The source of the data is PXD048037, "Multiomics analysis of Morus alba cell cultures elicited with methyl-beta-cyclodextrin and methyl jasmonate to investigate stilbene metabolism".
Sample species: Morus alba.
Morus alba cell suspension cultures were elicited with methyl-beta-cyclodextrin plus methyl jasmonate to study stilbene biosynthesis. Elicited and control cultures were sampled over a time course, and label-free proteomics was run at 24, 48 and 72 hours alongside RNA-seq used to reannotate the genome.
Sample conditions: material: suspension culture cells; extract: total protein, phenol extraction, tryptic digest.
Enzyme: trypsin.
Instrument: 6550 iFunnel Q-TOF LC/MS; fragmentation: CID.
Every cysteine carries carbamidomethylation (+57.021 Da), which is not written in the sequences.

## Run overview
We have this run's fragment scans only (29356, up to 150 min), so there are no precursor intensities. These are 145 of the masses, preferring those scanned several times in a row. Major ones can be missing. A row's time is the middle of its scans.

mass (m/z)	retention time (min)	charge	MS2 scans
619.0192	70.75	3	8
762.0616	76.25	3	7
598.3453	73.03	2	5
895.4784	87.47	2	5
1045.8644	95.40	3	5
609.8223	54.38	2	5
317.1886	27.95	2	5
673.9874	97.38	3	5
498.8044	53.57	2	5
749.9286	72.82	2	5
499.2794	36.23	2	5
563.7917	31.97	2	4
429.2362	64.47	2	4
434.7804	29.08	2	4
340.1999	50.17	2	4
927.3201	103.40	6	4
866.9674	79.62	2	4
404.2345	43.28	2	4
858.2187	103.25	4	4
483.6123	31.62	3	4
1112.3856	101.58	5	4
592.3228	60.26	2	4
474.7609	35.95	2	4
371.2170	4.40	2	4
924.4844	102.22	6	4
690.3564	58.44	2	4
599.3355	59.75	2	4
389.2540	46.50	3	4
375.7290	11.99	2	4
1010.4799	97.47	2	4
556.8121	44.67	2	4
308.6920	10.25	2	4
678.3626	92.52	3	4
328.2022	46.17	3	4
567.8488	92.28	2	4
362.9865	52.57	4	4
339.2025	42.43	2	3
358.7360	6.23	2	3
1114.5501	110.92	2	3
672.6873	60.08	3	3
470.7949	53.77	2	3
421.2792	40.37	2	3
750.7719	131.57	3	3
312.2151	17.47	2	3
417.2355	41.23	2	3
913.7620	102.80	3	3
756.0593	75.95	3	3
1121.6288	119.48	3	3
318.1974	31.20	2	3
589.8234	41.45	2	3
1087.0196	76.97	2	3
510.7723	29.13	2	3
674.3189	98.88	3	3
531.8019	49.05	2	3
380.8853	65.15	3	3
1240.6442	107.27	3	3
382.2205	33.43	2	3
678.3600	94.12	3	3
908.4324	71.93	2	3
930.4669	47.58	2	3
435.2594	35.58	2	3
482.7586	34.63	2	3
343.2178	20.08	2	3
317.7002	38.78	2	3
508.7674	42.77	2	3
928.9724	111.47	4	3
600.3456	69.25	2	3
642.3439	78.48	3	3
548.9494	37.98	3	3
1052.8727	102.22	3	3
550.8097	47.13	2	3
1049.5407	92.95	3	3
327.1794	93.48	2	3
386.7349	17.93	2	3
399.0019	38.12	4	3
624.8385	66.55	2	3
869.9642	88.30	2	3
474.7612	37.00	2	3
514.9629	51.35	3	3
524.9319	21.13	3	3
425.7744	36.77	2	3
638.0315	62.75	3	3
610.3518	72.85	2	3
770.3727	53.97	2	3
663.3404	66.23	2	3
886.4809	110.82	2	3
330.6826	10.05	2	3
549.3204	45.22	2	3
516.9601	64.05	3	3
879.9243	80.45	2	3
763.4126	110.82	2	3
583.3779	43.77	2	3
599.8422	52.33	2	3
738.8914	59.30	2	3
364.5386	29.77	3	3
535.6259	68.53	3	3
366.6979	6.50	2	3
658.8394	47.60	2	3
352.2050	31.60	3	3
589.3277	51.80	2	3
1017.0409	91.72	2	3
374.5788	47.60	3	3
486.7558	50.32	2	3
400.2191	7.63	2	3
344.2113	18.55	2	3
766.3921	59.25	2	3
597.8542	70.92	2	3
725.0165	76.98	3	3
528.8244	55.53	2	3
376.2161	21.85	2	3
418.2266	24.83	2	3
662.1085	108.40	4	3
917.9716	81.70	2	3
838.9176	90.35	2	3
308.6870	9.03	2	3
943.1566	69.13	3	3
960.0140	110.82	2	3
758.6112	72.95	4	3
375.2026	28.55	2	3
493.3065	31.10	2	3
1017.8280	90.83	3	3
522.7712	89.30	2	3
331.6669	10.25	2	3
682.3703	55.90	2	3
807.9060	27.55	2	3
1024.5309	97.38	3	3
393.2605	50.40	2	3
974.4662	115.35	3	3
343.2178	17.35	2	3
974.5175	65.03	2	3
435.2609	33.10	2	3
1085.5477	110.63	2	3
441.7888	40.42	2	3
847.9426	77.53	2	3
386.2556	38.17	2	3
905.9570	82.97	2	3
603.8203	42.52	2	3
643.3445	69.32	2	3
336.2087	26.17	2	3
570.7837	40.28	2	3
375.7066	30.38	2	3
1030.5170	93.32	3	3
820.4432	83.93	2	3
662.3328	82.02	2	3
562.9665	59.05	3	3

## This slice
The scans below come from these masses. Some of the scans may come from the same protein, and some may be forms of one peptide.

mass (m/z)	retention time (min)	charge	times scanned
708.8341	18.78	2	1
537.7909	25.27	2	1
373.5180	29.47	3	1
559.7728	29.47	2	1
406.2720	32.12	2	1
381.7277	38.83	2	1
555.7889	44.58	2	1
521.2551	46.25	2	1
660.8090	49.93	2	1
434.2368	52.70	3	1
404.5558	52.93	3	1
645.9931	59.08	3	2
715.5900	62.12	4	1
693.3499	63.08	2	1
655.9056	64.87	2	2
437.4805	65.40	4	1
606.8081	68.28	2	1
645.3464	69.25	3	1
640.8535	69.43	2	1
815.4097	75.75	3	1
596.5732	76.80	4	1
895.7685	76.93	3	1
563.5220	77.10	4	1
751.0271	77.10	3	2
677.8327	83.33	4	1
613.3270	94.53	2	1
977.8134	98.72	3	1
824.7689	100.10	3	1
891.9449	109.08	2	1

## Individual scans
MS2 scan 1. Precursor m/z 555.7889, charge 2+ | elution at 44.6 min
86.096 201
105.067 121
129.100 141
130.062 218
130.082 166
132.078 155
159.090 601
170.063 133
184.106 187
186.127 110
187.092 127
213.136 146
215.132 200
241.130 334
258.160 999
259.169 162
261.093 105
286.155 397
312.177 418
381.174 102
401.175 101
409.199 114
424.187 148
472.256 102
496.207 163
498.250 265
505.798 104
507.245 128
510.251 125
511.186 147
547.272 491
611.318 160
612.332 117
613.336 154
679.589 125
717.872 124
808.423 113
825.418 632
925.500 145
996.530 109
Annotated peaks:
312.177 → y2 +HR
498.250 → y4 +AD
611.318 → y5 +L
825.418 → y7 +DV
286.155 → b2 +WV
401.175 → b3 +D
613.336 → b5 +VL
409.199 → y3-18
258.160 → a2
547.272 → precursor-17^2
86.096 → imm(L/I)
159.090 → imm(W)
Matches:
- WVDVLADHR (good, 95%)

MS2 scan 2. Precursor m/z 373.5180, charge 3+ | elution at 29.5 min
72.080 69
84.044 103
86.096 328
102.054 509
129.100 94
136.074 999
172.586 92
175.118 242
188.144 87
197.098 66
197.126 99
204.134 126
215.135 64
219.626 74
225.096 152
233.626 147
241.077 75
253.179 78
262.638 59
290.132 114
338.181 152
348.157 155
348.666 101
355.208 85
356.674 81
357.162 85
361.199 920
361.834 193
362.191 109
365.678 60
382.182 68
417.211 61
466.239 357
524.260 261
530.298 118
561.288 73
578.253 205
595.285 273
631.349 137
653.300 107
Annotated peaks:
175.118 → y1 +R
361.199 → y2 +W
524.260 → y3 +Y
262.638 → y3^2
653.300 → y4 +E
225.096 → b2 +SH
338.181 → b3 +I
466.239 → b4 +Q
233.626 → b4^2
595.285 → b5 +E
382.182 → y5-18^2
578.253 → b5-17
84.044 → imm(E-18)
86.096 → imm(L/I)
102.054 → imm(E)
136.074 → imm(Y)
Matches:
- SHIQEYWR (firm, 99%)

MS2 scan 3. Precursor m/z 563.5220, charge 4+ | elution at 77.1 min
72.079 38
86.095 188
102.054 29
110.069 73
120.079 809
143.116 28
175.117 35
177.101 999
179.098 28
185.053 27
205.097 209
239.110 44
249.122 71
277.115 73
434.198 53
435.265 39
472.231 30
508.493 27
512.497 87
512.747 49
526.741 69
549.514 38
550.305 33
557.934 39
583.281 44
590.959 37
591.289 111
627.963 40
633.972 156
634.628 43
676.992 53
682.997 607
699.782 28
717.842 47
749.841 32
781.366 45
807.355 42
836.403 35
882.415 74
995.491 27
Annotated peaks:
175.117 → y1 +R
435.265 → y3 +FL
550.305 → y4 +D
781.366 → y6 +CA
882.415 → y7 +T
995.491 → y8 +L
836.403 → y14^2
557.934 → y14^3
590.959 → y15^3 +V
633.972 → y16^3 +E
682.997 → y17^3 +F
512.497 → y17^4
205.097 → b2 +GF
177.101 → a2
72.079 → imm(V)
86.095 → imm(L/I)
102.054 → imm(E)
110.069 → imm(H)
120.079 → imm(F)
512.747 → y17^4 13C
Matches:
- GFFEVTHDVSHLTCADFLR (firm, 99%)

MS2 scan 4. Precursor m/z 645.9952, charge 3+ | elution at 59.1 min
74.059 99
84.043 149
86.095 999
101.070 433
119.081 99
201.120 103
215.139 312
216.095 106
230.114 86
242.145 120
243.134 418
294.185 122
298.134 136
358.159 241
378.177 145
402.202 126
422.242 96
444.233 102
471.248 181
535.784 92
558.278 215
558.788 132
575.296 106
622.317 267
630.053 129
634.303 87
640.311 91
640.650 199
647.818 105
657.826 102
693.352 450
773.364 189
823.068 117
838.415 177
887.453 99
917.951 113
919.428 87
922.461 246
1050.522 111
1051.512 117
Annotated peaks:
294.185 → y2 +FK
422.242 → y3 +Q
622.317 → y5 +AE
693.352 → y6 +A
922.461 → y8 +TQ
1050.522 → y9 +Q
243.134 → b2 +IE
358.159 → b3 +D
471.248 → b4 +L
558.278 → b5 +S
773.364 → b7 +SQ
402.202 → y7-18^2
838.415 → y15-18^2
215.139 → a2
640.311 → precursor-17^3
230.114 → int(QT)
84.043 → imm(E-18)
86.095 → imm(L/I)
101.070 → imm(Q)
640.650 → precursor-17^3 13C
Matches:
- IEDLSSQLQTQAAEQFK (firm, 99%)

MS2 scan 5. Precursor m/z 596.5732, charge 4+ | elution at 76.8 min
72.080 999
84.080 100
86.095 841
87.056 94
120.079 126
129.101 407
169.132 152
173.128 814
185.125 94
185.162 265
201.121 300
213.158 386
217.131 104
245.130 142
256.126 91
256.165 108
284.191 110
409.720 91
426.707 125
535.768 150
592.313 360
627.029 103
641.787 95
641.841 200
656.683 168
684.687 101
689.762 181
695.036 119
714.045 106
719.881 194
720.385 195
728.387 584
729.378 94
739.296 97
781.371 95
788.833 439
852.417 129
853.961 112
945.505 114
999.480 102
Annotated peaks:
852.417 → y7
426.707 → y7^2
999.480 → y8 +F
535.768 → y9^2 +A
592.313 → y10^2 +L
641.841 → y11^2 +V
719.881 → y13^2 +GV
728.387 → y20^3
201.121 → b2 +SL
945.505 → b9
129.101 → y1-18
173.128 → a2
213.158 → int(VL)
217.131 → int(PF-28)
245.130 → int(PF)
256.165 → int(VGV)
72.080 → imm(V)
84.080 → imm(K-17)
86.095 → imm(L/I)
87.056 → imm(N)
120.079 → imm(F)
720.385 → y13^2 13C
Matches:
- SLTDKPFGVGVVLAFPHEENVK (good, 90%)

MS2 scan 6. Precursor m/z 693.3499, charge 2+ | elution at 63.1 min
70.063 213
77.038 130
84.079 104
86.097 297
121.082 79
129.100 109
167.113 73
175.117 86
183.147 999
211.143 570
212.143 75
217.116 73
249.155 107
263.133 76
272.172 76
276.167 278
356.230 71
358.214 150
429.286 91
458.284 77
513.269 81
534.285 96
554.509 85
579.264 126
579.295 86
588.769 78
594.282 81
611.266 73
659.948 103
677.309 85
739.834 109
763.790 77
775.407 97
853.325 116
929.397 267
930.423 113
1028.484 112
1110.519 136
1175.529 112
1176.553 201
Annotated peaks:
175.117 → y1 +R
276.167 → y2 +T
611.266 → y5 +GYD
929.397 → y8 +GNF
1028.484 → y9 +V
1175.529 → y10 +F
211.143 → b2 +PI
358.214 → b3 +F
775.407 → b7
1110.519 → b10 +GYD
579.264 → y10-18^2
183.147 → a2
70.063 → imm(P)
86.097 → imm(L/I)
Matches:
- PIFVGNFGYDTR (firm, 99%)

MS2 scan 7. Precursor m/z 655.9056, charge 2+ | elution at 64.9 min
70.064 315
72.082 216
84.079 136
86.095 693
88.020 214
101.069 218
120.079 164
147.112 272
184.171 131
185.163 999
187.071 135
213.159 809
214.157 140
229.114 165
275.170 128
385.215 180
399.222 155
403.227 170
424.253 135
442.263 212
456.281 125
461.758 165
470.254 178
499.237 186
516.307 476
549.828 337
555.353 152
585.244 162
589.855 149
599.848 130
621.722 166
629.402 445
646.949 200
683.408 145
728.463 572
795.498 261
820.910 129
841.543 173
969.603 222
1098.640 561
Annotated peaks:
147.112 → y1 +K
275.170 → y2 +Q
403.227 → y3 +Q
516.307 → y4 +I
629.402 → y5 +L
728.463 → y6 +V
841.543 → y7 +L
969.603 → y9 +GA
1098.640 → y10 +E
549.828 → y10^2
213.159 → b2 +LV
399.222 → b4 +EG
470.254 → b5 +A
795.498 → b8 +LVL
385.215 → y3-18
185.163 → a2
442.263 → a5
187.071 → int(EG)
72.082 → imm(V)
84.079 → imm(K-17)
86.095 → imm(L/I)
101.069 → imm(Q)
Matches:
- LVEGALVLIQQK (firm, 99%)

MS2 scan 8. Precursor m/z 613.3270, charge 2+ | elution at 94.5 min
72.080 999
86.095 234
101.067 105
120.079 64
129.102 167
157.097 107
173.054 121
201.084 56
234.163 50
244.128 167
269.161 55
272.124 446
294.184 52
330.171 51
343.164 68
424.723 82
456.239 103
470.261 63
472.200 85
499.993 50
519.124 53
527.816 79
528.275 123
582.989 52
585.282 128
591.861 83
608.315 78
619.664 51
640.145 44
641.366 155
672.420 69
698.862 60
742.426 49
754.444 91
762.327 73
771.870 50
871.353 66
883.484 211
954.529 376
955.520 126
Annotated peaks:
294.184 → y2 +FK
528.275 → y4 +SF
641.366 → y5 +I
754.444 → y6 +I
883.484 → y7 +E
954.529 → y8 +A
173.054 → b2 +DG
272.124 → b3 +V
343.164 → b4 +A
472.200 → b5 +E
585.282 → b6 +I
129.102 → y1-18
244.128 → a3
157.097 → int(GV)
201.084 → int(AE)
72.080 → imm(V)
86.095 → imm(L/I)
120.079 → imm(F)
Matches:
- DGVAEIISFFK (firm, 99%)

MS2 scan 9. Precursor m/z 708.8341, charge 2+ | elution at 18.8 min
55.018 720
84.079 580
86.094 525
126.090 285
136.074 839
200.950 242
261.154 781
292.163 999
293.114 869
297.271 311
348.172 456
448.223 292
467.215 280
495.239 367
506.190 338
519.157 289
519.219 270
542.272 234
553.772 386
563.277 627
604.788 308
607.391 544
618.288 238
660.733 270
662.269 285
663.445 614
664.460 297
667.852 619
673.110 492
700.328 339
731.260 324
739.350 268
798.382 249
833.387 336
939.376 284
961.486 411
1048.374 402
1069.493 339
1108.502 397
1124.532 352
Annotated peaks:
261.154 → y2 +NK
833.387 → y7
961.486 → y8 +K
293.114 → b2 +YE
1069.493 → b8
553.772 → y9-18^2
618.288 → y10-18^2
939.376 → b7-17
700.328 → precursor-17^2
84.079 → imm(K-17)
86.094 → imm(L/I)
136.074 → imm(Y)
Matches:
- YEYKEENLSNK (firm, 99%)

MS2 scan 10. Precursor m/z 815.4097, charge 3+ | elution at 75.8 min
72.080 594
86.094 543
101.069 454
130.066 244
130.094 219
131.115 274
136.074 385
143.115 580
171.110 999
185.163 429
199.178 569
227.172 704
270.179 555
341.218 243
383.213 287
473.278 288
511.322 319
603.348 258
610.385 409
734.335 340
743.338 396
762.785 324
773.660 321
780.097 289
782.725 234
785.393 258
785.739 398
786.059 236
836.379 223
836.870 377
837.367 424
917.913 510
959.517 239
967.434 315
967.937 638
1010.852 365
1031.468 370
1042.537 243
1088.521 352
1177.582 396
Annotated peaks:
383.213 → y3 +AHR
743.338 → y13^2
836.379 → y14^2 +W
917.913 → y15^2 +Y
967.434 → y16^2 +V
1031.468 → y17^2 +Q
171.110 → b2 +VA
270.179 → b3 +V
511.322 → b5 +LQ
610.385 → b6 +V
959.517 → b8 +YW
734.335 → y13-18^2
143.115 → a2
341.218 → int(VLQ)
72.080 → imm(V)
86.094 → imm(L/I)
101.069 → imm(Q)
136.074 → imm(Y)
967.937 → y16^2 13C
Matches:
- VAVLQVYWGDCSQDLVVEAHR (good, 90%)

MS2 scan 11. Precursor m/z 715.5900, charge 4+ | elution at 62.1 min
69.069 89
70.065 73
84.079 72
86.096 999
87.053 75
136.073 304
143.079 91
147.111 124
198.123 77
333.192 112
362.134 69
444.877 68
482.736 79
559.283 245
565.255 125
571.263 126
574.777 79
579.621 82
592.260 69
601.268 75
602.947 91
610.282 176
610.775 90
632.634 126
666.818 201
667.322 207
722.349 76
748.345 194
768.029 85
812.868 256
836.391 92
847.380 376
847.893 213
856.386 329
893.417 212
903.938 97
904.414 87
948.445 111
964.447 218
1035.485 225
Annotated peaks:
147.111 → y1 +K
333.192 → y2 +W
559.283 → y4 +PE
722.349 → y5 +Y
836.391 → y6 +N
893.417 → y7 +G
964.447 → y8 +A
482.736 → y8^2
1035.485 → y9 +A
667.322 → b7
610.282 → b12^2
666.818 → b13^2 +L
444.877 → b13^3
748.345 → b14^2 +Y
812.868 → b15^2 +E
856.386 → b16^2 +S
571.263 → b16^3
948.445 → b18^2 +IA
632.634 → b18^3
601.268 → b12-18^2
847.380 → b16-18^2
903.938 → b17-18^2
904.414 → b17-17^2
70.065 → imm(P)
84.079 → imm(K-17)
86.096 → imm(L/I)
Matches:
- IGGTNHSHATQDLYESIAAGNYPEWK (firm, 99%)

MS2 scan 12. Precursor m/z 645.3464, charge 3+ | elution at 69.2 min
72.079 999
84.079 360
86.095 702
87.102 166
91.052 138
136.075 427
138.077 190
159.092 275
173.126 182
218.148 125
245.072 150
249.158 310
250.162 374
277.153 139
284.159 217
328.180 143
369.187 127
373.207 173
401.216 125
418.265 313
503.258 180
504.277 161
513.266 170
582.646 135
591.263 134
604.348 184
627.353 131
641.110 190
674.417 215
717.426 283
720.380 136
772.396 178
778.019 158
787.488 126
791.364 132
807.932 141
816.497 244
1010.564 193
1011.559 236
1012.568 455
Annotated peaks:
218.148 → y2 +AK
418.265 → y4 +TV
604.348 → y5 +W
717.426 → y6 +I
816.497 → y7 +V
373.207 → b4
807.932 → y16-18^2
284.159 → b3-18
513.266 → b6-18
401.216 → int(IWT)
72.079 → imm(V)
84.079 → imm(K-17)
86.095 → imm(L/I)
159.092 → imm(W)
Matches:
- STIASASQDGTVVIWTVAK (good, 90%)

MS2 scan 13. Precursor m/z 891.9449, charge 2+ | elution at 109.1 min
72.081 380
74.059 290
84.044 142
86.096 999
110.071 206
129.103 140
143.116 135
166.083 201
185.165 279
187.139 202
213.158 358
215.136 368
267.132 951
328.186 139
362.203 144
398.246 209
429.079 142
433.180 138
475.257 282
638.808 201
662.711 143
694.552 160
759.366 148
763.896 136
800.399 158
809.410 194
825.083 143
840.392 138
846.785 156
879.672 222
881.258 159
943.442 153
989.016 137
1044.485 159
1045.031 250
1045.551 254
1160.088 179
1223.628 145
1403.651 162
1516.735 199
Annotated peaks:
166.083 → y1 +F
267.132 → y2 +T
213.158 → b2 +VL
328.186 → b3 +D
475.257 → b4 +F
1403.651 → b12
1516.735 → b13 +L
809.410 → b14^2 +T
362.203 → y3-18
943.442 → y8-18
800.399 → b14-18^2
185.165 → a2
215.136 → int(LT)
72.081 → imm(V)
74.059 → imm(T)
84.044 → imm(E-18)
86.096 → imm(L/I)
110.071 → imm(H)
Matches:
- VLDFLSFHPESMLTF (fair, 70%)

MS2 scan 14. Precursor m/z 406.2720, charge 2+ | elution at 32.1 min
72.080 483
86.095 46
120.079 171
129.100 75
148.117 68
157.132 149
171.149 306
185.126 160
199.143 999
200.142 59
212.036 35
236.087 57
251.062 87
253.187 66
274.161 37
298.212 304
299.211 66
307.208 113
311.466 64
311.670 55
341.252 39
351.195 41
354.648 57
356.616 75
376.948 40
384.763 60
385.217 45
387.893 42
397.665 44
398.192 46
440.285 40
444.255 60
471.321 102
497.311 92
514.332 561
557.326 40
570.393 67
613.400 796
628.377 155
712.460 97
Annotated peaks: none made
Matches: unknown

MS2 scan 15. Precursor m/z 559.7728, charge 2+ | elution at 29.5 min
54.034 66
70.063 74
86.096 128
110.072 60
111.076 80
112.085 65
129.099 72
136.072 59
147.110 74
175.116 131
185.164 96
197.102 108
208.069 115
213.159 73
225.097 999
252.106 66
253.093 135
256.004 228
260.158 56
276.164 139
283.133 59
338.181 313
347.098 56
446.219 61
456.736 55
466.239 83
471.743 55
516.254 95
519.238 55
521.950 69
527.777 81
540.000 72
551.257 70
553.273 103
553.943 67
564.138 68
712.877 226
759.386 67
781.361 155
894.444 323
The same neutral mass as scan 2, at another charge and at about the same time. Recurring here: that scan's b2, b3, b4 and y1.
Annotated peaks:
175.116 → y1 +R
781.361 → y5
894.444 → y6 +I
516.254 → y7^2 +H
225.097 → b2 +SH
338.181 → b3 +I
466.239 → b4 +Q
197.102 → a2
551.257 → precursor-17^2
86.096 → imm(L/I)
110.072 → imm(H)
Matches:
- SHIQEYWR (firm, 99%)

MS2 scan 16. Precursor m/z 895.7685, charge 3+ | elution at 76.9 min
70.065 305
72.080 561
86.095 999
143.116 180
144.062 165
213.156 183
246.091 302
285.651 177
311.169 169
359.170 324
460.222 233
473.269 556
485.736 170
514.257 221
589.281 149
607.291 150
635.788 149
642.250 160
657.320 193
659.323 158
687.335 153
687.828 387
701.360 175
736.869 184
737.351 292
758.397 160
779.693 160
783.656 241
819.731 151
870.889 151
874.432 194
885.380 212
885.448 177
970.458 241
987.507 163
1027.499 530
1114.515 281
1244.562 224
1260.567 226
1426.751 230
Annotated peaks:
473.269 → y4
701.360 → y6 +PM
758.397 → y7 +G
970.458 → y9 +PD
485.736 → y9^2
1027.499 → y10 +G
514.257 → y10^2
1114.515 → y11 +S
607.291 → y12^2 +V
246.091 → b2 +NM
359.170 → b3 +I
460.222 → b4 +T
659.323 → b7 +GAA
1260.567 → b13
70.065 → imm(P)
72.080 → imm(V)
86.095 → imm(L/I)
Matches:
- NMITGAAQMDGGILVVSGPDGPMPQTK (good, 90%)

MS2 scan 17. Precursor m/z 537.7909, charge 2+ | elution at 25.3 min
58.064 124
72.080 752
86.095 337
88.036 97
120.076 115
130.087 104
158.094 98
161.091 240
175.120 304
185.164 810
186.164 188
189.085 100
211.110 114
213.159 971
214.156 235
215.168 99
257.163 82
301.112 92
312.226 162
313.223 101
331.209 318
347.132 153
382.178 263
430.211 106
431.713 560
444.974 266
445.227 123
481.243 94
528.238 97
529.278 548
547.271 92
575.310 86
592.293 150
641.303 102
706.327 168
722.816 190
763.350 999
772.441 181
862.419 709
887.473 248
Annotated peaks:
175.120 → y1 +R
331.209 → y3 +GV
706.327 → y6 +CQS
763.350 → y7 +G
382.178 → y7^2
862.419 → y8 +V
431.713 → y8^2
481.243 → y9^2 +V
213.159 → b2 +LV
312.226 → b3 +V
529.278 → b5 +GC
158.094 → y1-17
257.163 → y2-17
185.164 → a2
72.080 → imm(V)
86.095 → imm(L/I)
Matches:
- LVVGCQSGVR (firm, 99%)

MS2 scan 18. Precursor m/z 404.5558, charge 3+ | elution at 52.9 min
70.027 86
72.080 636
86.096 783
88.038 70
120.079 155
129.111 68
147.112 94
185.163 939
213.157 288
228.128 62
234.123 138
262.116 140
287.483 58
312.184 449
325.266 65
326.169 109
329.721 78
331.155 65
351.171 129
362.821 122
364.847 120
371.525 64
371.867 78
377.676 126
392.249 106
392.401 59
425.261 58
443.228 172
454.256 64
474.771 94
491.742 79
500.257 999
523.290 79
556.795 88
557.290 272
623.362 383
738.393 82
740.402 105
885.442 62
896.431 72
Annotated peaks:
623.362 → y5
312.184 → y5^2
738.393 → y6 +D
885.442 → y7 +F
443.228 → y7^2
500.257 → y8^2 +N
556.795 → y9^2 +I
213.157 → b2 +VI
491.742 → y8-17^2
185.163 → a2
234.123 → int(NF-28)
262.116 → int(NF)
326.169 → int(DPL)
72.080 → imm(V)
86.096 → imm(L/I)
88.038 → imm(D)
120.079 → imm(F)
Matches:
- VINFDPLHTR (firm, 99%)

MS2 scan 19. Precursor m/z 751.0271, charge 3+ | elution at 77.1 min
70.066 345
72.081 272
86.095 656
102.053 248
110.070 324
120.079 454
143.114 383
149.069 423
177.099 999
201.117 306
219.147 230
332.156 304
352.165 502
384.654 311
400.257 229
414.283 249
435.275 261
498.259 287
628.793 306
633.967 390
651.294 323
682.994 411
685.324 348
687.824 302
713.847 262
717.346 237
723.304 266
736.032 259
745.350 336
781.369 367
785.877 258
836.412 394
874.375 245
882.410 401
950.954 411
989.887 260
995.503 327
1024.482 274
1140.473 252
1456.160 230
The same neutral mass as scan 3, at another charge and at about the same time. Recurring here: scan 3's y3, y6, y7, y8, y14^2 and y17^3.
Annotated peaks:
435.275 → y3 +FLR
781.369 → y6 +CAD
882.410 → y7 +T
995.503 → y8 +L
498.259 → y8^2
717.346 → y12^2
785.877 → y13^2 +H
836.412 → y14^2 +T
682.994 → y17^3 +FEV
352.165 → b3 +GFF
628.793 → b11^2
685.324 → b12^2 +L
177.099 → a2
745.350 → precursor-17^3
72.081 → imm(V)
86.095 → imm(L/I)
110.070 → imm(H)
120.079 → imm(F)
Matches:
- GFFEVTHDVSHLTCADFLR (good, 90%)

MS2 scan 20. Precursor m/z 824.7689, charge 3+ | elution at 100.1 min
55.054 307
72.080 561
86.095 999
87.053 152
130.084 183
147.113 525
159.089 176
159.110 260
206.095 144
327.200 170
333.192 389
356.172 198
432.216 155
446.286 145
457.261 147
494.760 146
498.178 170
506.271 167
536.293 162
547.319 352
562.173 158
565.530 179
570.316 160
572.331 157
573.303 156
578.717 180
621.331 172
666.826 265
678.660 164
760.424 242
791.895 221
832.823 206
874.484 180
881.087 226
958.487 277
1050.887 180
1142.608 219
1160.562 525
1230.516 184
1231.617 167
Annotated peaks:
147.113 → y1 +K
333.192 → y2 +W
547.319 → y4 +TL
760.424 → y6 +NV
874.484 → y7 +N
494.760 → y8^2 +N
1160.562 → y10 +DG
1231.617 → y11 +A
573.303 → b5
958.487 → b9
1142.608 → b11 +LA
130.084 → y1-17
159.110 → a2
72.080 → imm(V)
86.095 → imm(L/I)
159.089 → imm(W)
Matches:
- VSWSLTGNLLAVADGNNNVTLWK (firm, 99%)

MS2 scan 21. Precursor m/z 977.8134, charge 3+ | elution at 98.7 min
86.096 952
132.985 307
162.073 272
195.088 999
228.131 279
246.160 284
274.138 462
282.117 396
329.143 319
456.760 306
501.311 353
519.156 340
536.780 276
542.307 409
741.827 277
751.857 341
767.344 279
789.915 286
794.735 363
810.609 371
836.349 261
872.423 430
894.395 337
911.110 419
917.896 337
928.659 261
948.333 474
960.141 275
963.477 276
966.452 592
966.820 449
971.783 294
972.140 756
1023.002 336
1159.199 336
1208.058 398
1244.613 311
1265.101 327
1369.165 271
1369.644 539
Annotated peaks:
246.160 → y2 +AR
872.423 → y7
536.780 → y9^2 +SL
751.857 → y13^2
1023.002 → y18^2
1369.165 → y24^2
195.088 → b2 +GH
282.117 → b3 +S
971.783 → precursor-18^3
972.140 → precursor-17^3
86.096 → imm(L/I)
Matches:
- GHSYSEIINESVIESVDSLNPFMHAR (good, 90%)

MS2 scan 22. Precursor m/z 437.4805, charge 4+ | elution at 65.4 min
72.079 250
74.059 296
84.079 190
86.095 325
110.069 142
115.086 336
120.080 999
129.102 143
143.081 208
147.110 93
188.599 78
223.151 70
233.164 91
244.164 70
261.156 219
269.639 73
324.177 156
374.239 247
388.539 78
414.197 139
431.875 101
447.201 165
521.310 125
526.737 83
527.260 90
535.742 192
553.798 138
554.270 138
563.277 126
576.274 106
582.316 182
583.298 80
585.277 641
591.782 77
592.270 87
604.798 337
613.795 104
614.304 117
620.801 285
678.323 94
Annotated peaks:
147.110 → y1 +K
261.156 → y2 +N
374.239 → y3 +L
521.310 → y4 +F
553.798 → y9^2
582.316 → y10^2 +G
388.539 → y10^3
563.277 → b10^2
613.795 → b11^2 +T
129.102 → y1-18
554.270 → b10-18^2
604.798 → b11-18^2
678.323 → b12-18^2
72.079 → imm(V)
74.059 → imm(T)
84.079 → imm(K-17)
86.095 → imm(L/I)
110.069 → imm(H)
120.080 → imm(F)
Matches:
- HIEGFGVHTFTFLNK (firm, 99%)

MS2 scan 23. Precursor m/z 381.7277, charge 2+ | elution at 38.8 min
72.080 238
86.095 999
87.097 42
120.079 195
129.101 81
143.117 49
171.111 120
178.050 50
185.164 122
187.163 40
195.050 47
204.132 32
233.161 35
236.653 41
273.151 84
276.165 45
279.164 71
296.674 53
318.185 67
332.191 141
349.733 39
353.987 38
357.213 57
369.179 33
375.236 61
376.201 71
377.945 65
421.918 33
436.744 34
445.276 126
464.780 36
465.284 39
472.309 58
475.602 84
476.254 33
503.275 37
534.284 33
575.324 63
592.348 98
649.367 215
Annotated peaks:
204.132 → y2 +GK
332.191 → y4 +GA
445.276 → y5 +I
592.348 → y6 +F
296.674 → y6^2
649.367 → y7 +G
171.111 → b2 +LG
318.185 → b3 +F
129.101 → y1-18
575.324 → y6-17
143.117 → a2
86.095 → imm(L/I)
120.079 → imm(F)
87.097 → imm(L/I) 13C
Matches:
- LGFIGAGK (firm, 98%)

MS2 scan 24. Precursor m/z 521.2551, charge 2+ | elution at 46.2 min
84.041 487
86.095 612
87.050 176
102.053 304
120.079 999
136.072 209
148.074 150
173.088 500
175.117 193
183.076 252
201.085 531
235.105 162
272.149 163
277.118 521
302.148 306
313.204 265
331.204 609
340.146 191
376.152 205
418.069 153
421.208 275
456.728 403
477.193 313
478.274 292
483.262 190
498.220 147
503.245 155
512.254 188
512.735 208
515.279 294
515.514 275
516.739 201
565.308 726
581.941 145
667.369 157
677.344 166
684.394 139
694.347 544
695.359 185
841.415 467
Annotated peaks:
175.117 → y1 +R
331.204 → y3 +GV
478.274 → y4 +F
565.308 → y5 +S
694.347 → y6 +E
841.415 → y7 +F
421.208 → y7^2
456.728 → y8^2 +A
201.085 → b2 +EA
477.193 → b4 +FE
183.076 → b2-18
102.053 → a1
173.088 → a2
512.735 → precursor-17^2
235.105 → int(SF)
120.079 → imm(F)
Matches:
- EAFESFGVR (firm, 99%)

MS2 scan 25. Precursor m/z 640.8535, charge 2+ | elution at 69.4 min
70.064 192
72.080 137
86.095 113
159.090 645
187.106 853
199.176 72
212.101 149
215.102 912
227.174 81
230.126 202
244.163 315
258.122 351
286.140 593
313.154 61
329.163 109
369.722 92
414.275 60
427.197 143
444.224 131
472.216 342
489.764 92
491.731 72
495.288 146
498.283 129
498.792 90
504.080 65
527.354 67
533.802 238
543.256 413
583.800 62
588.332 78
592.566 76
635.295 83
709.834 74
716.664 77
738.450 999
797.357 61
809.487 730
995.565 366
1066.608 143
Annotated peaks:
244.163 → y2 +PK
414.275 → y4 +GL
527.354 → y5 +L
738.450 → y7 +PN
369.722 → y7^2
809.487 → y8 +A
995.565 → y9 +W
498.283 → y9^2
1066.608 → y10 +A
533.802 → y10^2
215.102 → b2 +DV
286.140 → b3 +A
472.216 → b4 +W
543.256 → b5 +A
489.764 → y9-17^2
187.106 → a2
444.224 → a4
212.101 → int(PN)
258.122 → int(AW)
495.288 → int(PNLGL)
70.064 → imm(P)
72.080 → imm(V)
86.095 → imm(L/I)
159.090 → imm(W)
Matches:
- DVAWAPNLGLPK (firm, 99%)

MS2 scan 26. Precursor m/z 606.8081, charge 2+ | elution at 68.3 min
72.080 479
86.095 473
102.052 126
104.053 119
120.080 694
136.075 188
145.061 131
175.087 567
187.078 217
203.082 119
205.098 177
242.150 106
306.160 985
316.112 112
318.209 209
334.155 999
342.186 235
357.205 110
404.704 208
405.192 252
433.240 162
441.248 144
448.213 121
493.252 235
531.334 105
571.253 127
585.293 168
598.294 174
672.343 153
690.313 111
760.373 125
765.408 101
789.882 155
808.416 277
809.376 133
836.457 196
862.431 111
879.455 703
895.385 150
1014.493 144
Annotated peaks:
318.209 → y2 +K(+43.01)K
433.240 → y3 +D
808.416 → y6 +DFI
879.455 → y7 +A
334.155 → b2 +FW
405.192 → b3 +A
895.385 → b7
862.431 → y7-17
306.160 → a2
598.294 → precursor-17^2
86.095 → imm(L/I)
120.080 → imm(F)
Matches:
- FWADFIDK(+43.01)K (tentative, 45%)
- FWADFIDKK(+43.01) (tentative, 45%)
The site of the modification is ambiguous.

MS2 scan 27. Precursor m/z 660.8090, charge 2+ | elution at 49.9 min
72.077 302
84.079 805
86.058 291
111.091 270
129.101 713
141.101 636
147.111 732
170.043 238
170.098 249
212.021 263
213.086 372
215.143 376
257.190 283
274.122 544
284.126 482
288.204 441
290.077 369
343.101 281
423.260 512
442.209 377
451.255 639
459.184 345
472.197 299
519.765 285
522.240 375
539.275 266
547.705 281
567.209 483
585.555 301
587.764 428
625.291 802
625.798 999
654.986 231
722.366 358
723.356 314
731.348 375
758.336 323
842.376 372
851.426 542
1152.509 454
Annotated peaks:
147.111 → y1 +K
423.260 → y3 +YL
722.366 → y6 +SPD
851.426 → y7 +E
1152.509 → y9 +DW
625.291 → y10^2 +P
284.126 → b3 +APD
129.101 → y1-18
141.101 → a2
625.798 → y10^2 13C
Matches:
- APDWESPDYLK (firm, 99%)

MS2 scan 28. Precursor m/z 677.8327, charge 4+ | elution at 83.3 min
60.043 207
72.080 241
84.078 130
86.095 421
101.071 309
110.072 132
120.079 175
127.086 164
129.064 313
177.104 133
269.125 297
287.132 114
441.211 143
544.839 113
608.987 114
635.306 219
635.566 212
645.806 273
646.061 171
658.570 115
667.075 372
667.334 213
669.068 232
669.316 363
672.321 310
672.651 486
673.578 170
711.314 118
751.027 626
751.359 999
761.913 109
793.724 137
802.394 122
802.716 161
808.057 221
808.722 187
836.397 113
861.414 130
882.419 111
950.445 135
Annotated peaks:
882.419 → y7
836.397 → y14^2
950.445 → y16^2 +EV
751.027 → y19^3 +GFF
808.057 → y20^3 +K(+43.01)
129.064 → b2 +GA
287.132 → b4 +SA
269.125 → b4-18
441.211 → b5-17
101.071 → a2
673.578 → precursor-17^4
60.043 → imm(S)
72.080 → imm(V)
86.095 → imm(L/I)
110.072 → imm(H)
120.079 → imm(F)
751.359 → y19^3 13C
Matches:
- GASAK(+43.01)GFFEVTHDVSHLTCADFLR (speculative, 35%)

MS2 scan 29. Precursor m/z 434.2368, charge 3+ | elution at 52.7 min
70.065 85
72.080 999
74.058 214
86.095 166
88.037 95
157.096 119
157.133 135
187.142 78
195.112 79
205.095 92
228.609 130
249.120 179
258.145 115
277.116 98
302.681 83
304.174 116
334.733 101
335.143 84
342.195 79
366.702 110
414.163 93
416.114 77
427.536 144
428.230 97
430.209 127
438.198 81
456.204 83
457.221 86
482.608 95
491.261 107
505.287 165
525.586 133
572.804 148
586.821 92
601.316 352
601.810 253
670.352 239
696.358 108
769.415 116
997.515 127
Annotated peaks:
670.352 → y6
769.415 → y7 +V
997.515 → y9 +EV
572.804 → y10^2 +F
601.316 → y11^2 +G
157.096 → b2 +VG
428.230 → precursor-18^3
205.095 → int(GF)
277.116 → int(FE)
72.080 → imm(V)
86.095 → imm(L/I)
Matches:
- VGFEVVTLDGHK (good, 90%)

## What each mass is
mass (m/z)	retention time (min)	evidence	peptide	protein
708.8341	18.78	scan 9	YEYKEENLSNK	Glutathione S-transferase (W9QCS7)
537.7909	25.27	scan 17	LVVGCQSGVR	Rhodanese domain-containing protein (W9SMZ2)
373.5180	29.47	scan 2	SHIQEYWR	Catalase (A0A6G8IRL7)
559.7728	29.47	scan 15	SHIQEYWR	Catalase (A0A6G8IRL7)
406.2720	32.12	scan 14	no label	-
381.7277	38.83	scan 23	LGFIGAGK	P5CRI
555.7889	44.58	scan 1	WVDVLADHR	Catalase (A0A6G8IRL7)
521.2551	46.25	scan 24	EAFESFGVR	P5CRI
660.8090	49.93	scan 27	APDWESPDYLK	Putative nitronate monooxygenase (W9SAP4)
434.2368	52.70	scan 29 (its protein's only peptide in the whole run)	VGFEVVTLDGHK	Cancer-related nucleoside-triphosphatase-like protein (W9RKA7) (rests on one peptide)
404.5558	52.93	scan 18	VINFDPLHTR	Arginine/serine-rich-splicing factor RSP31 (W9S2E8)
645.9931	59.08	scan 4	IEDLSSQLQTQAAEQFK	Nascent polypeptide-associated complex subunit alpha-like protein (W9S3Y1)
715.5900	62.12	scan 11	IGGTNHSHATQDLYESIAAGNYPEWK	Catalase (A0A6G8IRL7)
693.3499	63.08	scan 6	PIFVGNFGYDTR	Arginine/serine-rich-splicing factor RSP31 (W9S2E8)
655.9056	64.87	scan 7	LVEGALVLIQQK	Putative nitronate monooxygenase (W9SAP4)
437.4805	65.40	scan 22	HIEGFGVHTFTFLNK	Catalase (A0A6G8IRL7)
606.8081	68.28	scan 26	FWADFIDK(+43.01)K (site uncertain)	Glutathione S-transferase (W9QCS7)
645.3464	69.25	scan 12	STIASASQDGTVVIWTVAK	Protein SEC13-like protein (W9R5V5)
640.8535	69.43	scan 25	DVAWAPNLGLPK	Protein SEC13-like protein (W9R5V5)
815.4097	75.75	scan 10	VAVLQVYWGDCSQDLVVEAHR	Putative nitronate monooxygenase (W9SAP4)
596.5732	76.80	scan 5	SLTDKPFGVGVVLAFPHEENVK	Putative nitronate monooxygenase (W9SAP4)
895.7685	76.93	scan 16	NMITGAAQMDGGILVVSGPDGPMPQTK	Elongation factor Tu (W9QVI5)
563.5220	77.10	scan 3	GFFEVTHDVSHLTCADFLR	Catalase (A0A6G8IRL7)
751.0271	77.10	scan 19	GFFEVTHDVSHLTCADFLR	Catalase (A0A6G8IRL7)
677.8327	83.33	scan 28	GASAK(+43.01)GFFEVTHDVSHLTCADFLR (only a guess)	Catalase (A0A6G8IRL7), if the peptide is right
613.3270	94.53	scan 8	DGVAEIISFFK	Deoxyuridine 5'-triphosphate nucleotidohydrolase (W9RT19)
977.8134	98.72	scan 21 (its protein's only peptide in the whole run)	GHSYSEIINESVIESVDSLNPFMHAR	Ketol-acid reductoisomerase, chloroplastic (W9S915) (rests on one peptide)
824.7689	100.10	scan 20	VSWSLTGNLLAVADGNNNVTLWK	Protein SEC13-like protein (W9R5V5)
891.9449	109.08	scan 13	VLDFLSFHPESMLTF (uncertain)	Catalase (A0A6G8IRL7), if the peptide is right

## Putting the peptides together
- Scans 1, 2, 3, 11, 15, 19 and 22: 5 peptides of Catalase (A0A6G8IRL7, Morus alba). These scans cover residues 73-91, 164-171, 201-215, 243-268 and 450-458 of its 492 residues. Scans 13 and 28 may belong here too.
- Scans 5, 7, 10 and 27: 4 peptides of Putative nitronate monooxygenase (L484_010808, W9SAP4, Morus notabilis). These scans cover residues 42-52, 60-81, 88-108 and 317-328 of its 332 residues.
- Scans 6 and 18: 2 peptides of Arginine/serine-rich-splicing factor RSP31 (L484_023468, W9S2E8, Morus notabilis). These scans cover residues 3-14 and 95-104 of its 262 residues.
- Scans 9 and 26: 2 peptides of Glutathione S-transferase (L484_007415, W9QCS7, Morus notabilis). These scans cover residues 30-40 and 97-105 of its 219 residues.
- Scans 12, 20 and 25: 3 peptides of Protein SEC13-like protein (L484_006848, W9R5V5, Morus notabilis). These scans cover residues 215-245 and 265-287 of its 302 residues.
- Scans 23 and 24: 2 peptides of Pyrroline-5-carboxylate reductase (P5CRI, A0A7S8MU93, Morus alba). These scans cover residues 13-20 and 52-60 of its 274 residues.